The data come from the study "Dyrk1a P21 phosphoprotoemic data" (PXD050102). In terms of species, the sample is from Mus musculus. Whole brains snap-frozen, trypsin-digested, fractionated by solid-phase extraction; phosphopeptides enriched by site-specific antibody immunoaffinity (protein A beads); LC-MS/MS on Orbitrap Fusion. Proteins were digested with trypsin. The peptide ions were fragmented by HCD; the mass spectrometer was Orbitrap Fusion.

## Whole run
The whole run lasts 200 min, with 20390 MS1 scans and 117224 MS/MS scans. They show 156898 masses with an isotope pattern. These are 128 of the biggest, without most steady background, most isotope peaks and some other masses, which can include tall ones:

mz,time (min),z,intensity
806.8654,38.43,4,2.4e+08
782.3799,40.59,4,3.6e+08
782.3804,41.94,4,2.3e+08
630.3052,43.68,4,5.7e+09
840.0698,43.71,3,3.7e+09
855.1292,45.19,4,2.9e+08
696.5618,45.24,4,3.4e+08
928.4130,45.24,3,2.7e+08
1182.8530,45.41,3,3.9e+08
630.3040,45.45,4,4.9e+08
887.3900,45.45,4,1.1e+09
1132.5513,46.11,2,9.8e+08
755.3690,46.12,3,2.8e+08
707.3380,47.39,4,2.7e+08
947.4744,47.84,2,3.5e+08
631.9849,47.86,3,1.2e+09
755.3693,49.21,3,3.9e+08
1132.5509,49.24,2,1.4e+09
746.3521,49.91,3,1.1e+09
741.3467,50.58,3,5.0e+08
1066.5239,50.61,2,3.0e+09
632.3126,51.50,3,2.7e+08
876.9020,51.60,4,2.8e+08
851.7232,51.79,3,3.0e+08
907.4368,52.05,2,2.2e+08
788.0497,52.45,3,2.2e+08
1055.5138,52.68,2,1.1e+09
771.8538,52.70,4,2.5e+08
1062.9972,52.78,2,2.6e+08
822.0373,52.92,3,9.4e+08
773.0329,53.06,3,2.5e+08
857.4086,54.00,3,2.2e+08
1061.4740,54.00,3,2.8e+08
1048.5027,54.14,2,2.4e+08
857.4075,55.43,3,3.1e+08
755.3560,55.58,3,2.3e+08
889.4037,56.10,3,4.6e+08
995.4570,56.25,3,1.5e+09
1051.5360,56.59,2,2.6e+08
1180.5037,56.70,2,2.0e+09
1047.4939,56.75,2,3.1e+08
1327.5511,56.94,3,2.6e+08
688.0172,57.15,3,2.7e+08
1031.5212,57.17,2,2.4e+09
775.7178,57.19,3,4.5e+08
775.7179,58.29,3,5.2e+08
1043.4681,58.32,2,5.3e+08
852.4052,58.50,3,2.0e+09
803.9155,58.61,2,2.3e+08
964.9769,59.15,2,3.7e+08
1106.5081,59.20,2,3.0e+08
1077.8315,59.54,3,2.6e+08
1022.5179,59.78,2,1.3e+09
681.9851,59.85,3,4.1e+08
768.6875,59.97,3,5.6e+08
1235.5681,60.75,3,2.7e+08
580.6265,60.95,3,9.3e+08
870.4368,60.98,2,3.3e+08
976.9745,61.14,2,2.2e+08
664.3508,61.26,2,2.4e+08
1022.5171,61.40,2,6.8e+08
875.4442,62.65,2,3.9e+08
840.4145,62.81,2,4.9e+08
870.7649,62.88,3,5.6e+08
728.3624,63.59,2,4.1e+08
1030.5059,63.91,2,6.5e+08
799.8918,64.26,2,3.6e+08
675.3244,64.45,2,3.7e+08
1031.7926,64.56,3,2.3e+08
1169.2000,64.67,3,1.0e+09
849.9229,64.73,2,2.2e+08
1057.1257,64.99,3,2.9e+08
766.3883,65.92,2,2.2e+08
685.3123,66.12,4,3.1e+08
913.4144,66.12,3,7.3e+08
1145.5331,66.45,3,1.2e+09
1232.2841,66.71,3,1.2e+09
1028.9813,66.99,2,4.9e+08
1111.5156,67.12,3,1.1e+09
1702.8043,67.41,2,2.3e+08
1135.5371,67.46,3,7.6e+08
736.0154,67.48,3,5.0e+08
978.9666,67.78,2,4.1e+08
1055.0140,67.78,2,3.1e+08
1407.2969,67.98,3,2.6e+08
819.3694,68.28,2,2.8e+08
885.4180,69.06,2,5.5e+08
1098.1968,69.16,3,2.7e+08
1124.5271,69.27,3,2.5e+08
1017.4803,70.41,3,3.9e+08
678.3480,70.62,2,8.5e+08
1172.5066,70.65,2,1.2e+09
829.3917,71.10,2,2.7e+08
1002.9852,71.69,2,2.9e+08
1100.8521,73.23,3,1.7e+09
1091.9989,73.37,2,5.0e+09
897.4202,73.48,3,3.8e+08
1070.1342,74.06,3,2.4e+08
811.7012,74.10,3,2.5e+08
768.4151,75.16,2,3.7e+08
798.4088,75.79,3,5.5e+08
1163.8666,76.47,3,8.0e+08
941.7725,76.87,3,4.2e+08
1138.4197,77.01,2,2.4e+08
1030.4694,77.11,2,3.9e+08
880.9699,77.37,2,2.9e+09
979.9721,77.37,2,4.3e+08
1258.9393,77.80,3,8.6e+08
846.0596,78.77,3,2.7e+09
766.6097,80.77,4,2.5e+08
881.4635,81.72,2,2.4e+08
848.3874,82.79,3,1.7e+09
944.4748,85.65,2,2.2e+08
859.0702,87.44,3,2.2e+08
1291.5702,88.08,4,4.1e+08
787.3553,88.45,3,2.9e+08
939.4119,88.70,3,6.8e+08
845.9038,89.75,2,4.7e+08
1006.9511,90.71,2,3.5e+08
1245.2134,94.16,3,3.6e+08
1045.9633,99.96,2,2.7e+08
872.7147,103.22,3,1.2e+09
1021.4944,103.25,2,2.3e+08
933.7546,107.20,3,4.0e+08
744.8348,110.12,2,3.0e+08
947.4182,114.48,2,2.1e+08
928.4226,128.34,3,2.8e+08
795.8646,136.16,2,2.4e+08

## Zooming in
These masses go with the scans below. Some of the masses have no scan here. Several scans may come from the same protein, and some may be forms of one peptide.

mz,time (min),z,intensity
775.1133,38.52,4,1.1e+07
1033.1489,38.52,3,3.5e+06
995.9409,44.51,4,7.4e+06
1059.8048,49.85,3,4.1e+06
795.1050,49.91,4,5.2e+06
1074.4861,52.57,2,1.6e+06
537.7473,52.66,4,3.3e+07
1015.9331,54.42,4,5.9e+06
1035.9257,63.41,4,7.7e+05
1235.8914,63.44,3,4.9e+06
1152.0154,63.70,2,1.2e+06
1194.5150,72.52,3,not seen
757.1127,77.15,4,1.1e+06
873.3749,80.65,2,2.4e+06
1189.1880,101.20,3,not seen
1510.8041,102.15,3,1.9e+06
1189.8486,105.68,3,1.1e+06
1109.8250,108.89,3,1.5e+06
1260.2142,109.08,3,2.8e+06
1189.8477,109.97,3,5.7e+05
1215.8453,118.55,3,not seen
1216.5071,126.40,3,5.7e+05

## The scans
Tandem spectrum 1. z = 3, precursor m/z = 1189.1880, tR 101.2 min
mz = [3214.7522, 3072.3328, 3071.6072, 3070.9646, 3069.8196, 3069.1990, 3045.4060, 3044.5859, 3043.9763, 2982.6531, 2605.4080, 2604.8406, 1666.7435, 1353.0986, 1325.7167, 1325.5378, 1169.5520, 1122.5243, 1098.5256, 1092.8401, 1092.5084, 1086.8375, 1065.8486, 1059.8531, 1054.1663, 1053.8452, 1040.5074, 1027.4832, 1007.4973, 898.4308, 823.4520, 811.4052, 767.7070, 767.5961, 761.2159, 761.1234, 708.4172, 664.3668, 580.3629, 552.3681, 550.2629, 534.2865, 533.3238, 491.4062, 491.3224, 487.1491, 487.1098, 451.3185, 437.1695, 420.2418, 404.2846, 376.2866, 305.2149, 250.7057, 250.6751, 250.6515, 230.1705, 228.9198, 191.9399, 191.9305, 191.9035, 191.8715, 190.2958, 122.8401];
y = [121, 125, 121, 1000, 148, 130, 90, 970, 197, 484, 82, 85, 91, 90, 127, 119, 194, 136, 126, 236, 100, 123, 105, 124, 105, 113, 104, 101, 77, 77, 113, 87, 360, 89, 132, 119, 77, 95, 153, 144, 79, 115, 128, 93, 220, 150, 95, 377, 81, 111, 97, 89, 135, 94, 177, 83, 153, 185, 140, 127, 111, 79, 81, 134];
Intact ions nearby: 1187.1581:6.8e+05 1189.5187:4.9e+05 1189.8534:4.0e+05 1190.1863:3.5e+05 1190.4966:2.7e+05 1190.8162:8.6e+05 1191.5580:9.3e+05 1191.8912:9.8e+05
What each peak is:
y1 451.3185
b8 1169.5520
y2 580.3629
y7-H3PO4 1122.5243
whole tag 305.2149
b2 533.3238
b7 1098.5256
y21-H2O²⁺ 1325.5378
y4 823.4520
b6 1027.4832
b1 404.2846
b3 664.3668
a1 376.2866
b4 811.4052
y3 708.4172
b5 898.4308
y6-H3PO4 1007.4973
Proposed sequence: (tmtpro)-VEMM(ox)SEAALNGNGEDLNSYDS(ph)DDQEK(tmtpro)
Estimated confidence: strong

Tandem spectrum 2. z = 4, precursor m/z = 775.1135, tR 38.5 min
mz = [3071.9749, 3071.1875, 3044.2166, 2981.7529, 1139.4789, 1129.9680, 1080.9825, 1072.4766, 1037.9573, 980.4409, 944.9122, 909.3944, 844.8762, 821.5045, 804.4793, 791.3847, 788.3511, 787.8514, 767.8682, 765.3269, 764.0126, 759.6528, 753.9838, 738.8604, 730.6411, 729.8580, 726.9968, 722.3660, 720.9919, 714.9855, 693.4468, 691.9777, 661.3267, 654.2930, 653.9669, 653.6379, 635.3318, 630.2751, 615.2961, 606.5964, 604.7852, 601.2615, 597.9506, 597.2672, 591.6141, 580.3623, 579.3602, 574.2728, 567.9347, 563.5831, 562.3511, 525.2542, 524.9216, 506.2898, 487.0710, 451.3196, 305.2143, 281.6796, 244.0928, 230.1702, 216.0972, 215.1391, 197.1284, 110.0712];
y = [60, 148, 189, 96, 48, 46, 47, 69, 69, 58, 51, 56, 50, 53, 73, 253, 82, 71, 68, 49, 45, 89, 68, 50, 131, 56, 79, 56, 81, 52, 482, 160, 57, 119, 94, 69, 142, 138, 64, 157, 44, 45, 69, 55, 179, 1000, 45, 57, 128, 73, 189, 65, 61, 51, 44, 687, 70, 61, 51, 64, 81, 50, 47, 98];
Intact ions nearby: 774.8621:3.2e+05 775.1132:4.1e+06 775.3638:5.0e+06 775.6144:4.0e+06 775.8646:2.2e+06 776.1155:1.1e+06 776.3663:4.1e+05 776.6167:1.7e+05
What each peak is:
y2 580.3623
y1 451.3196
y3 693.4468
b5-H3PO4 791.3847
y2-H2O 562.3511
b13³⁺ 606.5964
b3 635.3318
b14³⁺ 630.2751
b17³⁺ 730.6411
immonium H 110.0712
b18³⁺ 759.6528
b11²⁺+i 788.3511
internal-SQ 216.0972
y4-NH3 804.4793
b12³⁺ 563.5831
b11²⁺ 787.8514
whole tag 305.2143
y2-H2O²⁺ 281.6796
b15²⁺ 980.4409
b13²⁺ 909.3944
b4 722.3660
y4 821.5045
b14²⁺ 944.9122
internal-NE 244.0928
b2 506.2898
b12²⁺ 844.8762
b11-H3PO4²⁺ 738.8604
b18-H2O²⁺ 1129.9680
Proposed sequence: (tmtpro)-SNESS(ph)PNHSLHNEAADDSQLEK(tmtpro)
Estimated confidence: strong
Other candidates: (tmtpro)-SNESSPNHS(ph)LHNEAADDSQLEK(tmtpro) - very weak
Too few site-determining ions to place the modification firmly.

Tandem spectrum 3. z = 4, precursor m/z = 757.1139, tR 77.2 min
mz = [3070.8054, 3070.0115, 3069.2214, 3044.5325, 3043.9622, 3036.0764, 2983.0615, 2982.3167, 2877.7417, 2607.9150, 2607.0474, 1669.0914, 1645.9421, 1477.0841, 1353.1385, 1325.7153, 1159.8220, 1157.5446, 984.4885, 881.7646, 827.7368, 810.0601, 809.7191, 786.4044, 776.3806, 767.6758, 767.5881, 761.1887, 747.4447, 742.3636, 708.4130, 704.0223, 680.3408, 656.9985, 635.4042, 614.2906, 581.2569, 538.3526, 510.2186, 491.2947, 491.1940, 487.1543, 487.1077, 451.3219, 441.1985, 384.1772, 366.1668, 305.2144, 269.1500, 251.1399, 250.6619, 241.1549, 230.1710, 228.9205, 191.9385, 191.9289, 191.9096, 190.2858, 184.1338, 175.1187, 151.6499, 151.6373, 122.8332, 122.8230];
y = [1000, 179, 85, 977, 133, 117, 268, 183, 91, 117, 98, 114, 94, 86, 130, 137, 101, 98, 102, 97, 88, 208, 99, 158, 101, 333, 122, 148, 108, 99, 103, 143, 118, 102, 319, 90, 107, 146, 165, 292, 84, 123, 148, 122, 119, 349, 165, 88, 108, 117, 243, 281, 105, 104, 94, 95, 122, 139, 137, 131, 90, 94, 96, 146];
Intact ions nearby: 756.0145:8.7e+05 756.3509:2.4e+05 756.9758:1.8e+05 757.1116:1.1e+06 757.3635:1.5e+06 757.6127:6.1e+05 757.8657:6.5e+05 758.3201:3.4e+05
What each peak is: -
Proposed sequence: unassigned

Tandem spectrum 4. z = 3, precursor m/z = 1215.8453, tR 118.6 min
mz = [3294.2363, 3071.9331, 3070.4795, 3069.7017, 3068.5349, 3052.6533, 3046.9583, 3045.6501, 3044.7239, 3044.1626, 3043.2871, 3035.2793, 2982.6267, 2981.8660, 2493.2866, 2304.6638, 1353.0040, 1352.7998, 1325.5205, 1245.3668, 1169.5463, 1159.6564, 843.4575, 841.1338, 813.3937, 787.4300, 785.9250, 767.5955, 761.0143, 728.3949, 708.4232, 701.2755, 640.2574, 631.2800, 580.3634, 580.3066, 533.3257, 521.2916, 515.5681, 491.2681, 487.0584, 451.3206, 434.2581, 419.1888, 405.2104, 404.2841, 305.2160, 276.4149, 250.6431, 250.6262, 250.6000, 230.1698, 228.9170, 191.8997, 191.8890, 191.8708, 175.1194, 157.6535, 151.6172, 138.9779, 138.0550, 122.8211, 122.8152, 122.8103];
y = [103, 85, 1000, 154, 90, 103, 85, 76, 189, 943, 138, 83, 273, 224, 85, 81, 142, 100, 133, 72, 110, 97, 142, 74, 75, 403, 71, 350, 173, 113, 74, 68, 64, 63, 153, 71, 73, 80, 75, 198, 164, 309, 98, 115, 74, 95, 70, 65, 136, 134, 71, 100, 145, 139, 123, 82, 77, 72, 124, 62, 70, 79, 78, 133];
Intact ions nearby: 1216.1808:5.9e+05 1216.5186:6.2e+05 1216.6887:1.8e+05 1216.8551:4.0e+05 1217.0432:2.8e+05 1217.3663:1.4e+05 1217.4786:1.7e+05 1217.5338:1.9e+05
What each peak is:
y1 451.3206
y2 580.3634
b8 1169.5463
b1 404.2841
y3 708.4232
b2 533.3257
whole tag 305.2160
Proposed sequence: (tmtpro)-VEM(ox)MSEAALNGNGEDLNSY(ph)DS(ph)DDQEK(tmtpro)
Estimated confidence: very weak
Other candidates: (tmtpro)-VEM(ox)MSEAALNGNGEDLNS(ph)YDS(ph)DDQEK(tmtpro) - very weak; (tmtpro)-VEMM(ox)SEAALNGNGEDLNS(ph)Y(ph)DSDDQEK(tmtpro) - very weak; (tmtpro)-VEM(ox)MSEAALNGNGEDLNS(ph)Y(ph)DSDDQEK(tmtpro) - very weak
Too few site-determining ions to place the modification firmly.

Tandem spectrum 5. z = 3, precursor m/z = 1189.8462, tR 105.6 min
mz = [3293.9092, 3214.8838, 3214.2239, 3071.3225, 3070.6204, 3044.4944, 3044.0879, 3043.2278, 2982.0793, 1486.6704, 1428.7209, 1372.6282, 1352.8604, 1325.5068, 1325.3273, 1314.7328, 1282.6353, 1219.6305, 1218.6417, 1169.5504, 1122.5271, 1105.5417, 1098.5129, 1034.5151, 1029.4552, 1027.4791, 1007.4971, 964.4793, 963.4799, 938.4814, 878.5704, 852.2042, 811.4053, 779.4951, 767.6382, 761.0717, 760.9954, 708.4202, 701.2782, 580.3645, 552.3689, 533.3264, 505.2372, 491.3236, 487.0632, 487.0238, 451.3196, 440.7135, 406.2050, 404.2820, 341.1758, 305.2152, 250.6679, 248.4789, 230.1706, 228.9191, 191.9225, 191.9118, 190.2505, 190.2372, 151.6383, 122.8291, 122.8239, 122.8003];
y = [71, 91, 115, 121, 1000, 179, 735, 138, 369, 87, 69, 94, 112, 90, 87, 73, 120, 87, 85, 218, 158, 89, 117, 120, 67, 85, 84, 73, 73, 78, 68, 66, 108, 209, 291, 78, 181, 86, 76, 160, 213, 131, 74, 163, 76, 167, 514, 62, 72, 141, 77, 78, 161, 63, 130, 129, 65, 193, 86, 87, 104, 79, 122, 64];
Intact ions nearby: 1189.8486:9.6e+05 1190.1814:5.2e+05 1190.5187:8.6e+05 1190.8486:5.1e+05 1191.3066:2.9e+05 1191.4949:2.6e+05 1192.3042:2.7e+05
What each peak is:
y1 451.3196
b8 1169.5504
y2 580.3645
y7-H3PO4 1122.5271
b1 404.2820
b2 533.3264
b7-CH4SO 1034.5151
b9 1282.6353
b7 1098.5129
b4 811.4053
y9-H3PO4 1372.6282
y10-H3PO4 1486.6704
y3 708.4202
b6 1027.4791
b9-CH4SO 1218.6417
y6-H3PO4 1007.4971
whole tag 305.2152
y5 938.4814
b6-CH4SO 963.4799
b6-CH4SO+i 964.4793
Proposed sequence: (tmtpro)-VEM(ox)MSEAALNGNGEDLNSYDS(ph)DDQEK(tmtpro) as its M+2 isotope
Estimated confidence: strong
Other candidates: (tmtpro)-VEM(ox)MSEAALNGN(deam)GEDLNS(ph)YDSDDQEK(tmtpro) as its M+1 isotope - very weak; (tmtpro)-VEM(ox)MSEAALN(deam)GNGEDLNS(ph)YDSDDQEK(tmtpro) as its M+1 isotope - very weak

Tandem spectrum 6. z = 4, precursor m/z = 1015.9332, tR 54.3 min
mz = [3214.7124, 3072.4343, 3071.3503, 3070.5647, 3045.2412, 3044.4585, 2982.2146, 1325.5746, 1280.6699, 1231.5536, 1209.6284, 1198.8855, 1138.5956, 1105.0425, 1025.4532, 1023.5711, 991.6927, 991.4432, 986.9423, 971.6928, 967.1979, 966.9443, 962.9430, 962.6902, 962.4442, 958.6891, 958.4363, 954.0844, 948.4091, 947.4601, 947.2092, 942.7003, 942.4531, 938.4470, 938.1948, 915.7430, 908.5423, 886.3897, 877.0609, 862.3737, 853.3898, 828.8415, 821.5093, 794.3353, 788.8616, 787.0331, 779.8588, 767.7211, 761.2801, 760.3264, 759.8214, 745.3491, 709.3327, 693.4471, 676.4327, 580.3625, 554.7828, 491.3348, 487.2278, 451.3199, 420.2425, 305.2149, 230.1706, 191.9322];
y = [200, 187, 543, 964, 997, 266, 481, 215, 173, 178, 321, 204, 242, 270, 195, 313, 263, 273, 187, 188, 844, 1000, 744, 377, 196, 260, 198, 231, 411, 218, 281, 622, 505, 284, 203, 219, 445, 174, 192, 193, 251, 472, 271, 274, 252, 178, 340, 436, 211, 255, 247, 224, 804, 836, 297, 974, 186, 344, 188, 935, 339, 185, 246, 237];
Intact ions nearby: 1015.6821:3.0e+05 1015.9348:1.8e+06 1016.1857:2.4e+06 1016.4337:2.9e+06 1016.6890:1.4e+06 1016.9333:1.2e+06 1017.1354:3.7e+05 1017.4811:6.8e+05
Relative to scan 2, this peptide measures about 963.28 Da heavier. Shared peaks include scan 2's y1, y2, y3 and y4.
What each peak is:
y2 580.3625
y1 451.3199
y3 693.4471
b4 709.3327
y5 908.5423
b1 420.2425
y8 1209.6284
y6 1023.5711
y3-NH3 676.4327
b12-H3PO4²⁺ 794.3353
precursor-H3PO4⁴⁺ 991.4432
y4 821.5093
y17²⁺ 1105.0425
precursor-H3PO4⁴⁺+i 991.6927
b11²⁺+i 760.3264
b6 853.3898
b11²⁺ 759.8214
y7 1138.5956
b8²⁺ 554.7828
whole tag 305.2149
y9 1280.6699
Proposed sequence: (tmtpro)-DSSDSGVRS(ph)NES(ph)S(ph)PNHSLHNEAADDSQLEK(tmtpro)
Estimated confidence: moderate
Other candidates: (tmtpro)-DSSDSGVRS(ph)NES(ph)SPNHS(ph)LHNEAADDSQLEK(tmtpro) - very weak
Too few site-determining ions to place the modification firmly.

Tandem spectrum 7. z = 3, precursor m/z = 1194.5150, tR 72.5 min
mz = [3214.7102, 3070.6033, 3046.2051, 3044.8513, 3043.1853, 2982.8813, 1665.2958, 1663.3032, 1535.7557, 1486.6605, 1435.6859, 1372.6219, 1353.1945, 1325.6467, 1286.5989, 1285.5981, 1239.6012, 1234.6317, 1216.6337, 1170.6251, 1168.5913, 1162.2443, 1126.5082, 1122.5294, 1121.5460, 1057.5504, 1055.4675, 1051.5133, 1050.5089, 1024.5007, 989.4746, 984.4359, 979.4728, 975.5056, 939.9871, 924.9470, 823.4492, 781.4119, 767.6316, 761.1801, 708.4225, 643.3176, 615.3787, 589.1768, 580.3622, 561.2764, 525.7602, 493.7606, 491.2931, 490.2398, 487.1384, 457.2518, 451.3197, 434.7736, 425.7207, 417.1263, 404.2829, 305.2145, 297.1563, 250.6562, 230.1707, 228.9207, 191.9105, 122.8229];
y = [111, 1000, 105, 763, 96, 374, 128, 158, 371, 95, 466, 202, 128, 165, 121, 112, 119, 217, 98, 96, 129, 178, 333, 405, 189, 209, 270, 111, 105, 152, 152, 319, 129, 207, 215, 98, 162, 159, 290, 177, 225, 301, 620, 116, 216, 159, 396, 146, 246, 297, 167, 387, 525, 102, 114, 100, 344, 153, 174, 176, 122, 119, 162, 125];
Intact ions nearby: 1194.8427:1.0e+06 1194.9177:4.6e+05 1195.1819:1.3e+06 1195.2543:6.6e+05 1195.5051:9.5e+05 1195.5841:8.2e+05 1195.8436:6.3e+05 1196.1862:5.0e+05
Against scan 1, the neutral mass is about 15.98 Da heavier. The peaks in common include scan 1's b1, y1, y2, y3 and y4.
What each peak is:
y1 451.3197
y7-H3PO4 1122.5294
b1 404.2829
y3 708.4225
b9-CH4SO 1234.6317
y2 580.3622
y9-H3PO4 1372.6219
b8-CH4SO 1121.5460
y4 823.4492
whole tag 305.2145
b6-CH4SO 979.4728
y8-H3PO4+i 1286.5989
y8-H3PO4 1285.5981
b7-CH4SO+i 1051.5133
b7-CH4SO 1050.5089
y10-H3PO4 1486.6605
Proposed sequence: (tmtpro)-VEM(ox)M(ox)SEAALNGNGEDLNSYDS(ph)DDQEK(tmtpro)
Estimated confidence: strong

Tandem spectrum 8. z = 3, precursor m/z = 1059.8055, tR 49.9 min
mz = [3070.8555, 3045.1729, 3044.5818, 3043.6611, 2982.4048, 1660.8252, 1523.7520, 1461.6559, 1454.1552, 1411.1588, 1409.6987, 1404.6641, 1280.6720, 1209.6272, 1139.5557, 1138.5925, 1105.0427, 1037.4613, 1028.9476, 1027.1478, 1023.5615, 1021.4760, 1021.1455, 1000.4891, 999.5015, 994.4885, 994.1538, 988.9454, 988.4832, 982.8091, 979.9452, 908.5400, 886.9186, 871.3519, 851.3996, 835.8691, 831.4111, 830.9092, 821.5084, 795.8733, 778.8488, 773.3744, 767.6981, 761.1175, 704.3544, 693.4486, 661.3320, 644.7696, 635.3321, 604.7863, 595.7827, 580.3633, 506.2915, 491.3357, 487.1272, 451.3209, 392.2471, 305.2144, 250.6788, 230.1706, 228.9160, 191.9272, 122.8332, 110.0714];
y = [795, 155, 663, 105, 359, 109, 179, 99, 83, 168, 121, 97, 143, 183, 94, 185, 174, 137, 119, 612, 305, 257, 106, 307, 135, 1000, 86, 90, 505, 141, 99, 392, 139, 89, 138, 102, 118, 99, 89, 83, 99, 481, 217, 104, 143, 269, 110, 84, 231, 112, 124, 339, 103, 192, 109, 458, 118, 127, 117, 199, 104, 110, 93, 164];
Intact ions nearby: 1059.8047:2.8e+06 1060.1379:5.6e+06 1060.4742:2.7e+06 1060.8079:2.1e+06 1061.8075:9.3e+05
Compared with scan 2, the neutral mass is about 79.97 Da heavier. The peaks in common include that scan's b2, b3, y1, y2, y3 and y4.
What each peak is:
precursor-H3PO4³⁺ 1027.1478
y1 451.3209
y5 908.5400
y2 580.3633
y6 1023.5615
y3 693.4486
b3 635.3321
y7 1138.5925
y8 1209.6272
y11 1523.7520
y17²⁺ 1105.0427
immonium H 110.0714
y9 1280.6720
b4-H3PO4 704.3544
y15²⁺ 999.5015
whole tag 305.2144
y10 1409.6987
b16-H3PO4²⁺ 1028.9476
y12²⁺+i 831.4111
b1 392.2471
y12 1660.8252
b2 506.2915
b12-H3PO4²⁺ 835.8691
y12²⁺ 830.9092
b11-H3PO4²⁺ 778.8488
y18-H3PO4²⁺ 1139.5557
b5-H3PO4 871.3519
y4 821.5084
Proposed sequence: (tmtpro)-SNES(ph)S(ph)PNHSLHNEAADDSQLEK(tmtpro)
Estimated confidence: very strong

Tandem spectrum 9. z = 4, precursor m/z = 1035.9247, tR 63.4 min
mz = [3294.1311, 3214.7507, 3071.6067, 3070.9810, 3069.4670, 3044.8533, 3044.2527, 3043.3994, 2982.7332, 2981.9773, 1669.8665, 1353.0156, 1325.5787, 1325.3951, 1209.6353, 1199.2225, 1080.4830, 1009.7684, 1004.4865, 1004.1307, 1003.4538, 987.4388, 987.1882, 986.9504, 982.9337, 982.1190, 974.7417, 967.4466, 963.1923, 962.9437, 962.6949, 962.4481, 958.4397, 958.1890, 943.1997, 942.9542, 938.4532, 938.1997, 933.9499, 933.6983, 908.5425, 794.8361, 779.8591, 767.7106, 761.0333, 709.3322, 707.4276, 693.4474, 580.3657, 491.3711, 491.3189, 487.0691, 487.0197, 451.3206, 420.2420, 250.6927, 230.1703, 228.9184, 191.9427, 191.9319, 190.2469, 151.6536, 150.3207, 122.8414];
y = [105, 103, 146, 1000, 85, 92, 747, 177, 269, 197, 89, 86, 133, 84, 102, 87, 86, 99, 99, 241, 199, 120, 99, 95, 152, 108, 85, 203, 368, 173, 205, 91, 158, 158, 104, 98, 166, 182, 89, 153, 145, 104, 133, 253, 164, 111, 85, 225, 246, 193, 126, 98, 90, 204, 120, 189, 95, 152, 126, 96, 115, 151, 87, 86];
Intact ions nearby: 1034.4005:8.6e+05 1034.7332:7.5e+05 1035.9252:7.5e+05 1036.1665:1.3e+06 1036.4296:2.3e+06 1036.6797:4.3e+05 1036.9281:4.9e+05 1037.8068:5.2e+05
What each peak is:
y2 580.3657
y3 693.4474
y1 451.3206
y5 908.5425
b1 420.2420
b4 709.3322
y8 1209.6353
Proposed sequence: (tmtpro)-DSSDS(ph)GVRS(ph)NES(ph)S(ph)PNHSLHNEAADDSQLEK(tmtpro)
Estimated confidence: very weak
Other candidates: (tmtpro)-DSSDS(ph)GVRS(ph)NESS(ph)PNHS(ph)LHNEAADDSQLEK(tmtpro) - very weak; (tmtpro)-DSSDS(ph)GVRSNES(ph)S(ph)PNHS(ph)LHNEAADDSQLEK(tmtpro) - very weak; (tmtpro)-DSSDSGVRS(ph)NES(ph)S(ph)PNHS(ph)LHNEAADDSQLEK(tmtpro) - very weak
Too few site-determining ions to place the modification firmly.

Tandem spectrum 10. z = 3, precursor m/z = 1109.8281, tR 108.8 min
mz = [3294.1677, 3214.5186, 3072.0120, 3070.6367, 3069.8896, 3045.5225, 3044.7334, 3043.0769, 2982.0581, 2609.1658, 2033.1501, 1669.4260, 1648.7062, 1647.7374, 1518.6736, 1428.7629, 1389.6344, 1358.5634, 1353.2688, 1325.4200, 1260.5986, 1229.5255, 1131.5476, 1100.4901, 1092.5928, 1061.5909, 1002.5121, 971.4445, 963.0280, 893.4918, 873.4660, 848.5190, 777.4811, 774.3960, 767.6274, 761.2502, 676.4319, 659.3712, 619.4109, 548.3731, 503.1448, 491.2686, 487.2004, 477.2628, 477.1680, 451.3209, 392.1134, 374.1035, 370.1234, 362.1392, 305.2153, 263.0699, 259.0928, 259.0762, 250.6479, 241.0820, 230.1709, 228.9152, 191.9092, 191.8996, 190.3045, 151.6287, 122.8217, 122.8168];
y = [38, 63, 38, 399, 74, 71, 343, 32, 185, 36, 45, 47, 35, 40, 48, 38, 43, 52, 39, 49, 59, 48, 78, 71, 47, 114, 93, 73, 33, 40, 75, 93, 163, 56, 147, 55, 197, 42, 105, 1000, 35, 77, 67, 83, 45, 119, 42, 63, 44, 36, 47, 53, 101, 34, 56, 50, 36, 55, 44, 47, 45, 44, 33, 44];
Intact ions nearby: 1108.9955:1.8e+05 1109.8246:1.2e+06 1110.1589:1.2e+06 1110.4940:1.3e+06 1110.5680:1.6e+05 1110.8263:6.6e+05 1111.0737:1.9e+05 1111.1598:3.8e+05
What each peak is:
y2 548.3731
y4 676.4319
y5 777.4811
y1 451.3209
y3 619.4109
internal-EE 259.0928
y6 848.5190
b7-H3PO4 1002.5121
b2 477.2628
b8-H3PO4 1131.5476
b6-H3PO4 873.4660
b6 971.4445
b7 1100.4901
internal-EM(ox)D-H2O 374.1035
b9-H3PO4 1260.5986
b5-H3PO4 774.3960
internal-M(ox)D 263.0699
b9 1358.5634
internal-EE-H2O 241.0820
b8 1229.5255
b11-H3PO4 1518.6736
whole tag 305.2153
y8 1092.5928
internal-M(ox)DVD 477.1680
b10-H3PO4 1389.6344
internal-EM(ox)D 392.1134
b4-H3PO4 659.3712
b12-H3PO4 1647.7374
internal-M(ox)DV 362.1392
Proposed sequence: (tmtpro)-GDLS(ph)DVEEEEEEEM(ox)DVDEATGAPK(tmtpro)
Estimated confidence: very strong

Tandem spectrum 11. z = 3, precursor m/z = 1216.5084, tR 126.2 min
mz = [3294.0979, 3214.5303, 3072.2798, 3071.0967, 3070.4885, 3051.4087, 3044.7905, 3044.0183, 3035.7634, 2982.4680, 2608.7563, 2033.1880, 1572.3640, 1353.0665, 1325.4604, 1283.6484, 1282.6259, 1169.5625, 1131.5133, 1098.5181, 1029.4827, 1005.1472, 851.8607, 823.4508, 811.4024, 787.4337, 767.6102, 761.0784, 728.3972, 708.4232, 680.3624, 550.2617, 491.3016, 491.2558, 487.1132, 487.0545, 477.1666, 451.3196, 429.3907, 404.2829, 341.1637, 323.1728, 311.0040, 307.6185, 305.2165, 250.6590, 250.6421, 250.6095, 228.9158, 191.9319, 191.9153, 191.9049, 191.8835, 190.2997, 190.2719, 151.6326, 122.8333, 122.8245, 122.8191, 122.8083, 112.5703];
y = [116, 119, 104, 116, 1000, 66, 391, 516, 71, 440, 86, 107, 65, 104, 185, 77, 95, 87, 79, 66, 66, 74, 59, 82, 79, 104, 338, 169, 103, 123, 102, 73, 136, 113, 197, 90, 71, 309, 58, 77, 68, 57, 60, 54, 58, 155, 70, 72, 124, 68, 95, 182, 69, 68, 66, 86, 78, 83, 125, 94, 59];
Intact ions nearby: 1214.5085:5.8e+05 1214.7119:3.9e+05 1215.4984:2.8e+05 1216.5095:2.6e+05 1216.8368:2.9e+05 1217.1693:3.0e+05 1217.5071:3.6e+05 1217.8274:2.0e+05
What each peak is:
y1 451.3196
y3 708.4232
b3 680.3624
b9 1282.6259
b8 1169.5625
y4 823.4508
b4 811.4024
b1 404.2829
b7 1098.5181
whole tag 305.2165
Proposed sequence: (tmtpro)-VEM(ox)MSEAALNGN(deam)GEDLNS(ph)Y(ph)DSDDQEK(tmtpro) as its M+1 isotope
Estimated confidence: very weak
Other candidates: (tmtpro)-VEM(ox)MSEAALNGNGEDLNSY(ph)DS(ph)DDQEK(tmtpro) as its M+2 isotope - very weak; (tmtpro)-VEM(ox)MSEAALNGNGEDLNS(ph)YDS(ph)DDQEK(tmtpro) as its M+2 isotope - very weak; (tmtpro)-VEM(ox)MSEAALN(deam)GNGEDLNS(ph)Y(ph)DSDDQEK(tmtpro) as its M+1 isotope - very weak

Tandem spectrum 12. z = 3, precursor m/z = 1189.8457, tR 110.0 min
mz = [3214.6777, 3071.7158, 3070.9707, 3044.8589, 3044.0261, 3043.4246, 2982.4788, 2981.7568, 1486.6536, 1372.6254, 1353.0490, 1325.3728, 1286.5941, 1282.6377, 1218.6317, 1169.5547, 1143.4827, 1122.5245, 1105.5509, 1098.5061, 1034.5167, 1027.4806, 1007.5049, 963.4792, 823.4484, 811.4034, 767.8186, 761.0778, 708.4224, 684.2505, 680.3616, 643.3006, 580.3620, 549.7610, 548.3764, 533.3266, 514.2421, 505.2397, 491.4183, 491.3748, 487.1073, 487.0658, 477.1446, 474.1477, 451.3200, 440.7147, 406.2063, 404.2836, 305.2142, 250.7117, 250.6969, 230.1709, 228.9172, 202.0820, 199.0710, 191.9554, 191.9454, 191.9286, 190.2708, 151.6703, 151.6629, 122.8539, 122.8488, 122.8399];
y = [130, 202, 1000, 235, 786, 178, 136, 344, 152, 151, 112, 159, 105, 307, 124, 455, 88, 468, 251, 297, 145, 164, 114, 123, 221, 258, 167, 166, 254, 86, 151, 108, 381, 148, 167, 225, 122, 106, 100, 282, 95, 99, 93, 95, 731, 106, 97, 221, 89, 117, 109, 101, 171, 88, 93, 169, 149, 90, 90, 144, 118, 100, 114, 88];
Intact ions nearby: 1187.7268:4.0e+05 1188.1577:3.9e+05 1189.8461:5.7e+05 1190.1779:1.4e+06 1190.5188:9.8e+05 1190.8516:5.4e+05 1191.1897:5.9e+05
What each peak is:
y1 451.3200
y7-H3PO4 1122.5245
b8 1169.5547
y2 580.3620
b9 1282.6377
b7 1098.5061
b4 811.4034
y3 708.4224
b8-CH4SO 1105.5509
b2 533.3266
y4 823.4484
b1 404.2836
b6 1027.4806
y10-H3PO4 1486.6536
b3 680.3616
y9-H3PO4 1372.6254
b7-CH4SO 1034.5167
b9-CH4SO 1218.6317
b6-CH4SO 963.4792
y6-H3PO4 1007.5049
y8-H3PO4²⁺ 643.3006
whole tag 305.2142
Proposed sequence: (tmtpro)-VEM(ox)MSEAALNGNGEDLNSYDS(ph)DDQEK(tmtpro) as its M+2 isotope
Estimated confidence: strong

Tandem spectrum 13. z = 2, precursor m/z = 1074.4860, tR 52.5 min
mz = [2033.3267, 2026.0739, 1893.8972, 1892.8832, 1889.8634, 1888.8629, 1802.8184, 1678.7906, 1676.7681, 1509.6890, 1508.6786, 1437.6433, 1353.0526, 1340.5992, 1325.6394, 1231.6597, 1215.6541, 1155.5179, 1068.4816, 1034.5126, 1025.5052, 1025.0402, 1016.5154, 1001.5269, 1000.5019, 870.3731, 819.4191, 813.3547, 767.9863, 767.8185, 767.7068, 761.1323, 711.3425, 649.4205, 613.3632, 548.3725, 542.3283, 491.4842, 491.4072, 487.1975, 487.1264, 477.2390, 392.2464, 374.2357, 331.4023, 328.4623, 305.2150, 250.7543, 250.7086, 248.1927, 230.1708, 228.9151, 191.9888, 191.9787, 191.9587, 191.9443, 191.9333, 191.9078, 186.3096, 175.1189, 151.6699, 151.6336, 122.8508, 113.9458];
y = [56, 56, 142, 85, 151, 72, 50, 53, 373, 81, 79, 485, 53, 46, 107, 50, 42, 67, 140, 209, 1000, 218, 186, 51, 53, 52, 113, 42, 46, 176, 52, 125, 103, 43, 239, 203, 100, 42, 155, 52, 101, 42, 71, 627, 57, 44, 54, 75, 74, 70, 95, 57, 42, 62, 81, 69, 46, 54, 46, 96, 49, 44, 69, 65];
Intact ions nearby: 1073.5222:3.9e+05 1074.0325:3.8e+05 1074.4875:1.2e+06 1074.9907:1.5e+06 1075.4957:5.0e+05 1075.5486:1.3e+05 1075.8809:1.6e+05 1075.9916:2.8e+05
What each peak is:
precursor-H3PO4²⁺ 1025.5052
y13 1437.6433
y16 1676.7681
b4-H3PO4 613.3632
y9 1068.4816
b4 711.3425
b3-H3PO4 542.3283
y1 175.1189
y14+i 1509.6890
y14 1508.6786
y10 1155.5179
whole tag 305.2150
y7 870.3731
y12 1340.5992
y6 813.3547
Proposed sequence: (tmtpro)-S(ph)PAAPGQSPTGSVC(cam)YER
Estimated confidence: very strong

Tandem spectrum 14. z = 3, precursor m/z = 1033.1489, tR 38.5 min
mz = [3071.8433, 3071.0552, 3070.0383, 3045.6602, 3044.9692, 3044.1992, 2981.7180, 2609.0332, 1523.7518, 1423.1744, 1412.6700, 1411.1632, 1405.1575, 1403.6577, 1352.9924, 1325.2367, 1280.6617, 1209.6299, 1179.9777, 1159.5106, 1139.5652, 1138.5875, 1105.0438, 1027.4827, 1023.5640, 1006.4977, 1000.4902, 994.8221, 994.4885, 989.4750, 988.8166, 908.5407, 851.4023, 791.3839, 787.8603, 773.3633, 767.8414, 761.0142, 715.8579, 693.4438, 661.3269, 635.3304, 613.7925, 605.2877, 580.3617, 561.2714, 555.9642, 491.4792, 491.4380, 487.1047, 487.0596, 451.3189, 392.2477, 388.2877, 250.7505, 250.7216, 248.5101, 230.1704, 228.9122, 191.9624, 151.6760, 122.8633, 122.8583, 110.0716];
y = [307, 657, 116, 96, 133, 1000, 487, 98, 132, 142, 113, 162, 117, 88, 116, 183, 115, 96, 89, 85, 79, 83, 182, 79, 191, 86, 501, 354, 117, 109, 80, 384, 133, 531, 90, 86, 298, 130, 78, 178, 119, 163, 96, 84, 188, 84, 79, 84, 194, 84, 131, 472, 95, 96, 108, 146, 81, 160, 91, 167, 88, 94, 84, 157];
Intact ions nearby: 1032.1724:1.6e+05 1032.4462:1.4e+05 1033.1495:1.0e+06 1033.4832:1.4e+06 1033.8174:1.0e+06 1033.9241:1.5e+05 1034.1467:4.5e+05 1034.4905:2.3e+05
The same neutral mass as scan 2, at another charge and at about the same time. Recurring here: that scan's b3, b11²⁺, y1, y2 and y3.
What each peak is:
b5-H3PO4 791.3839
precursor-H3PO4³⁺ 1000.4902
y1 451.3189
y5 908.5407
y6 1023.5640
y2 580.3617
y17²⁺ 1105.0438
y3 693.4438
b3 635.3304
immonium H 110.0716
y11 1523.7518
y9 1280.6617
b9-H3PO4²⁺ 613.7925
y8 1209.6299
b1 392.2477
b11²⁺ 787.8603
y7 1138.5875
y18-H3PO4²⁺ 1139.5652
precursor-NH3³⁺ 1027.4827
Proposed sequence: (tmtpro)-SNESS(ph)PNHSLHNEAADDSQLEK(tmtpro)
Estimated confidence: strong
Other candidates: (tmtpro)-SNES(ph)SPNHSLHNEAADDSQLEK(tmtpro) - very weak
Too few site-determining ions to place the modification firmly.

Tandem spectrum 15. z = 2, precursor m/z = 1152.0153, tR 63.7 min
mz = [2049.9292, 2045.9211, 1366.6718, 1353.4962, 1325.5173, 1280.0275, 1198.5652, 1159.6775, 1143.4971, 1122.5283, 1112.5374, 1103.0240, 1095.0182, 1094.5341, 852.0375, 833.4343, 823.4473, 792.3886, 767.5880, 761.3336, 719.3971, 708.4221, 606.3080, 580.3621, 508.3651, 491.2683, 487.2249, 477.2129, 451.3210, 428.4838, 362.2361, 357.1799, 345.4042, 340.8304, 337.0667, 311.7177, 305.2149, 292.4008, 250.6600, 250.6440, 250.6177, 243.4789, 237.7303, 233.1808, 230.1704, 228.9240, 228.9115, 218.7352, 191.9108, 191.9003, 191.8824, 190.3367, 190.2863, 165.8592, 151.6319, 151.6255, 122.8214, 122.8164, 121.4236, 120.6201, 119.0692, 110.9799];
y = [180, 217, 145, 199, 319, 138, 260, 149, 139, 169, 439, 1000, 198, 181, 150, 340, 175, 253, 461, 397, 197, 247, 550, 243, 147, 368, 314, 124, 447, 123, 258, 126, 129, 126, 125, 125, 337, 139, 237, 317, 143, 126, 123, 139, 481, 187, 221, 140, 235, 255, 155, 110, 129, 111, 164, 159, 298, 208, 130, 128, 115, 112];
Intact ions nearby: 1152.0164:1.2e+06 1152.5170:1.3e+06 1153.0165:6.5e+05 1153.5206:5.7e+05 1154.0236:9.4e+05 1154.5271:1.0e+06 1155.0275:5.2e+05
Compared with scan 1, this peptide measures about 1262.53 Da lighter. Recurring here: scan 1's y1, y2, y3 and y4.
What each peak is:
precursor-H3PO4²⁺ 1103.0240
b3 606.3080
y1 451.3210
b5 833.4343
whole tag 305.2149
b8 1198.5652
b1 362.2361
y3 708.4221
y2 580.3621
b4 719.3971
y4 823.4473
y7-H3PO4 1122.5283
precursor-NH3²⁺ 1143.4971
Proposed sequence: (tmtpro)-GEDLNSYDS(ph)DDQEK(tmtpro)
Estimated confidence: strong

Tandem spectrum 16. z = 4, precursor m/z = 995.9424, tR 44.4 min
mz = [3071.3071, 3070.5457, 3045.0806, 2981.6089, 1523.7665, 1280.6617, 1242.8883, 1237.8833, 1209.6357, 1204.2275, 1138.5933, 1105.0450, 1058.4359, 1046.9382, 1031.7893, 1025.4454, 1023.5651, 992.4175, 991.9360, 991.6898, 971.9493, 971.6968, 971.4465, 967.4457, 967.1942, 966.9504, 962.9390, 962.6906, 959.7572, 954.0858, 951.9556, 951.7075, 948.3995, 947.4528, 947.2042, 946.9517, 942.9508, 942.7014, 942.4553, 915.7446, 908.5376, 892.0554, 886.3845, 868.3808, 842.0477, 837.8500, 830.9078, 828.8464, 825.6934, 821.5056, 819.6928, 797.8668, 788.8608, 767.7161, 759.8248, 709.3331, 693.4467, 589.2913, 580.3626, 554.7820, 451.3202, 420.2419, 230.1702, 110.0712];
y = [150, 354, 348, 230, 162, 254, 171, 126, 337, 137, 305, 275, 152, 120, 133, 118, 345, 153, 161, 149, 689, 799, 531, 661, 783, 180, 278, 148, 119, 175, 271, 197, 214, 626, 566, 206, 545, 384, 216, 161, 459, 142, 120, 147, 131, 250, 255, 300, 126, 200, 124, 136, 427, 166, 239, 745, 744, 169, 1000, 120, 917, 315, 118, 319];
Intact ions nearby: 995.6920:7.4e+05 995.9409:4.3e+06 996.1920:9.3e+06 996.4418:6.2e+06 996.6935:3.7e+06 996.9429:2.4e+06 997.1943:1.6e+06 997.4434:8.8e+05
Against scan 8, this peptide measures about 803.35 Da heavier. Shared peaks include scan 8's y4, y5, y6, y7, y8, y9, y12²⁺ and y17²⁺.
What each peak is:
y2 580.3626
y1 451.3202
precursor-H3PO4⁴⁺+i 971.6968
b4 709.3331
y3 693.4467
precursor-H3PO4⁴⁺+2i 971.9493
precursor-H3PO4⁴⁺ 971.4465
y5 908.5376
y6 1023.5651
y8 1209.6357
immonium H 110.0712
b1 420.2419
y7 1138.5933
y17²⁺ 1105.0450
y12²⁺ 830.9078
y9 1280.6617
b13-H3PO4²⁺ 837.8500
b11²⁺ 759.8248
b23³⁺ 948.3995
y4 821.5056
b9-H3PO4²⁺ 589.2913
precursor-NH3⁴⁺+i 991.9360
precursor-NH3⁴⁺ 991.6898
b8²⁺ 554.7820
b14-H3PO4²⁺ 886.3845
Proposed sequence: (tmtpro)-DSSDSGVRS(ph)NESS(ph)PNHSLHNEAADDSQLEK(tmtpro)
Estimated confidence: moderate
Other candidates: (tmtpro)-DSSDSGVRS(ph)NES(ph)SPNHSLHNEAADDSQLEK(tmtpro) - very weak; (tmtpro)-DSSDSGVRS(ph)NESSPNHS(ph)LHNEAADDSQLEK(tmtpro) - very weak
Too few site-determining ions to place the modification firmly.

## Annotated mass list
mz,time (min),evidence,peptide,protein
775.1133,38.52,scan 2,(tmtpro)-SNESS(ph)PNHSLHNEAADDSQLEK(tmtpro) (site uncertain),Kidins220
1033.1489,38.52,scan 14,(tmtpro)-SNESS(ph)PNHSLHNEAADDSQLEK(tmtpro) (site uncertain),Kidins220
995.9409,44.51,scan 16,(tmtpro)-DSSDSGVRS(ph)NESS(ph)PNHSLHNEAADDSQLEK(tmtpro) (site uncertain),Kidins220
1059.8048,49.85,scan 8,(tmtpro)-SNES(ph)S(ph)PNHSLHNEAADDSQLEK(tmtpro),Kidins220
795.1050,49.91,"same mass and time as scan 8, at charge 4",(tmtpro)-SNES(ph)S(ph)PNHSLHNEAADDSQLEK(tmtpro),Kidins220
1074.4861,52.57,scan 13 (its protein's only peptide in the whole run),(tmtpro)-S(ph)PAAPGQSPTGSVC(cam)YER,Csde1 (rests on one peptide)
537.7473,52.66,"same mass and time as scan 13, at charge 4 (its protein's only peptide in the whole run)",(tmtpro)-S(ph)PAAPGQSPTGSVC(cam)YER,Csde1 (rests on one peptide)
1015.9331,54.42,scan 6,(tmtpro)-DSSDSGVRS(ph)NES(ph)S(ph)PNHSLHNEAADDSQLEK(tmtpro) (site uncertain),Kidins220
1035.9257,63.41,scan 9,(tmtpro)-DSSDS(ph)GVRS(ph)NES(ph)S(ph)PNHSLHNEAADDSQLEK(tmtpro) (only a guess),"Kidins220, if the peptide is right"
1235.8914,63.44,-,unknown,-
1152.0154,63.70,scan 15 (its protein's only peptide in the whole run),(tmtpro)-GEDLNSYDS(ph)DDQEK(tmtpro),Clip1 (rests on one peptide)
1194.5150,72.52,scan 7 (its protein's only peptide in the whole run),(tmtpro)-VEM(ox)M(ox)SEAALNGNGEDLNSYDS(ph)DDQEK(tmtpro),Clip1 (rests on one peptide)
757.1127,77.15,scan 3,unknown,-
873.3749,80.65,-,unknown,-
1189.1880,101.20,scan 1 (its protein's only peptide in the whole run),(tmtpro)-VEMM(ox)SEAALNGNGEDLNSYDS(ph)DDQEK(tmtpro),Clip1 (rests on one peptide)
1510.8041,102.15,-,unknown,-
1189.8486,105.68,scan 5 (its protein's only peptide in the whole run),(tmtpro)-VEM(ox)MSEAALNGNGEDLNSYDS(ph)DDQEK(tmtpro) as its M+2 isotope (modification uncertain),Clip1 (rests on one peptide)
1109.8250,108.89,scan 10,(tmtpro)-GDLS(ph)DVEEEEEEEM(ox)DVDEATGAPK(tmtpro),Sin3a
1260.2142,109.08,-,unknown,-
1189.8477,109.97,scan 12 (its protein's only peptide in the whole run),(tmtpro)-VEM(ox)MSEAALNGNGEDLNSYDS(ph)DDQEK(tmtpro) as its M+2 isotope,Clip1 (rests on one peptide)
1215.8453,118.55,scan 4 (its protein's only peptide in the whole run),(tmtpro)-VEM(ox)MSEAALNGNGEDLNSY(ph)DS(ph)DDQEK(tmtpro) (only a guess),"Clip1, if the peptide is right (rests on one peptide)"
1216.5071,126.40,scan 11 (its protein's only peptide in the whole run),(tmtpro)-VEM(ox)MSEAALNGN(deam)GEDLNS(ph)Y(ph)DSDDQEK(tmtpro) as its M+1 isotope (only a guess),"Clip1, if the peptide is right (rests on one peptide)"

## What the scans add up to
- Scans 1, 5, 7, 12 and 15: 2 peptides of CAP-Gly domain-containing linker protein 1 (Clip1, Q922J3). These scans cover residues 1297-1322 of its 1391 residues. Scans 4 and 11 may belong here too.
- Scans 2, 6, 8, 14 and 16: 2 peptides of Kinase D-interacting substrate of 220 kDa (Kidins220, E9Q9B7). These scans cover residues 1605-1634 of its 1793 residues. Scan 9 may belong here too.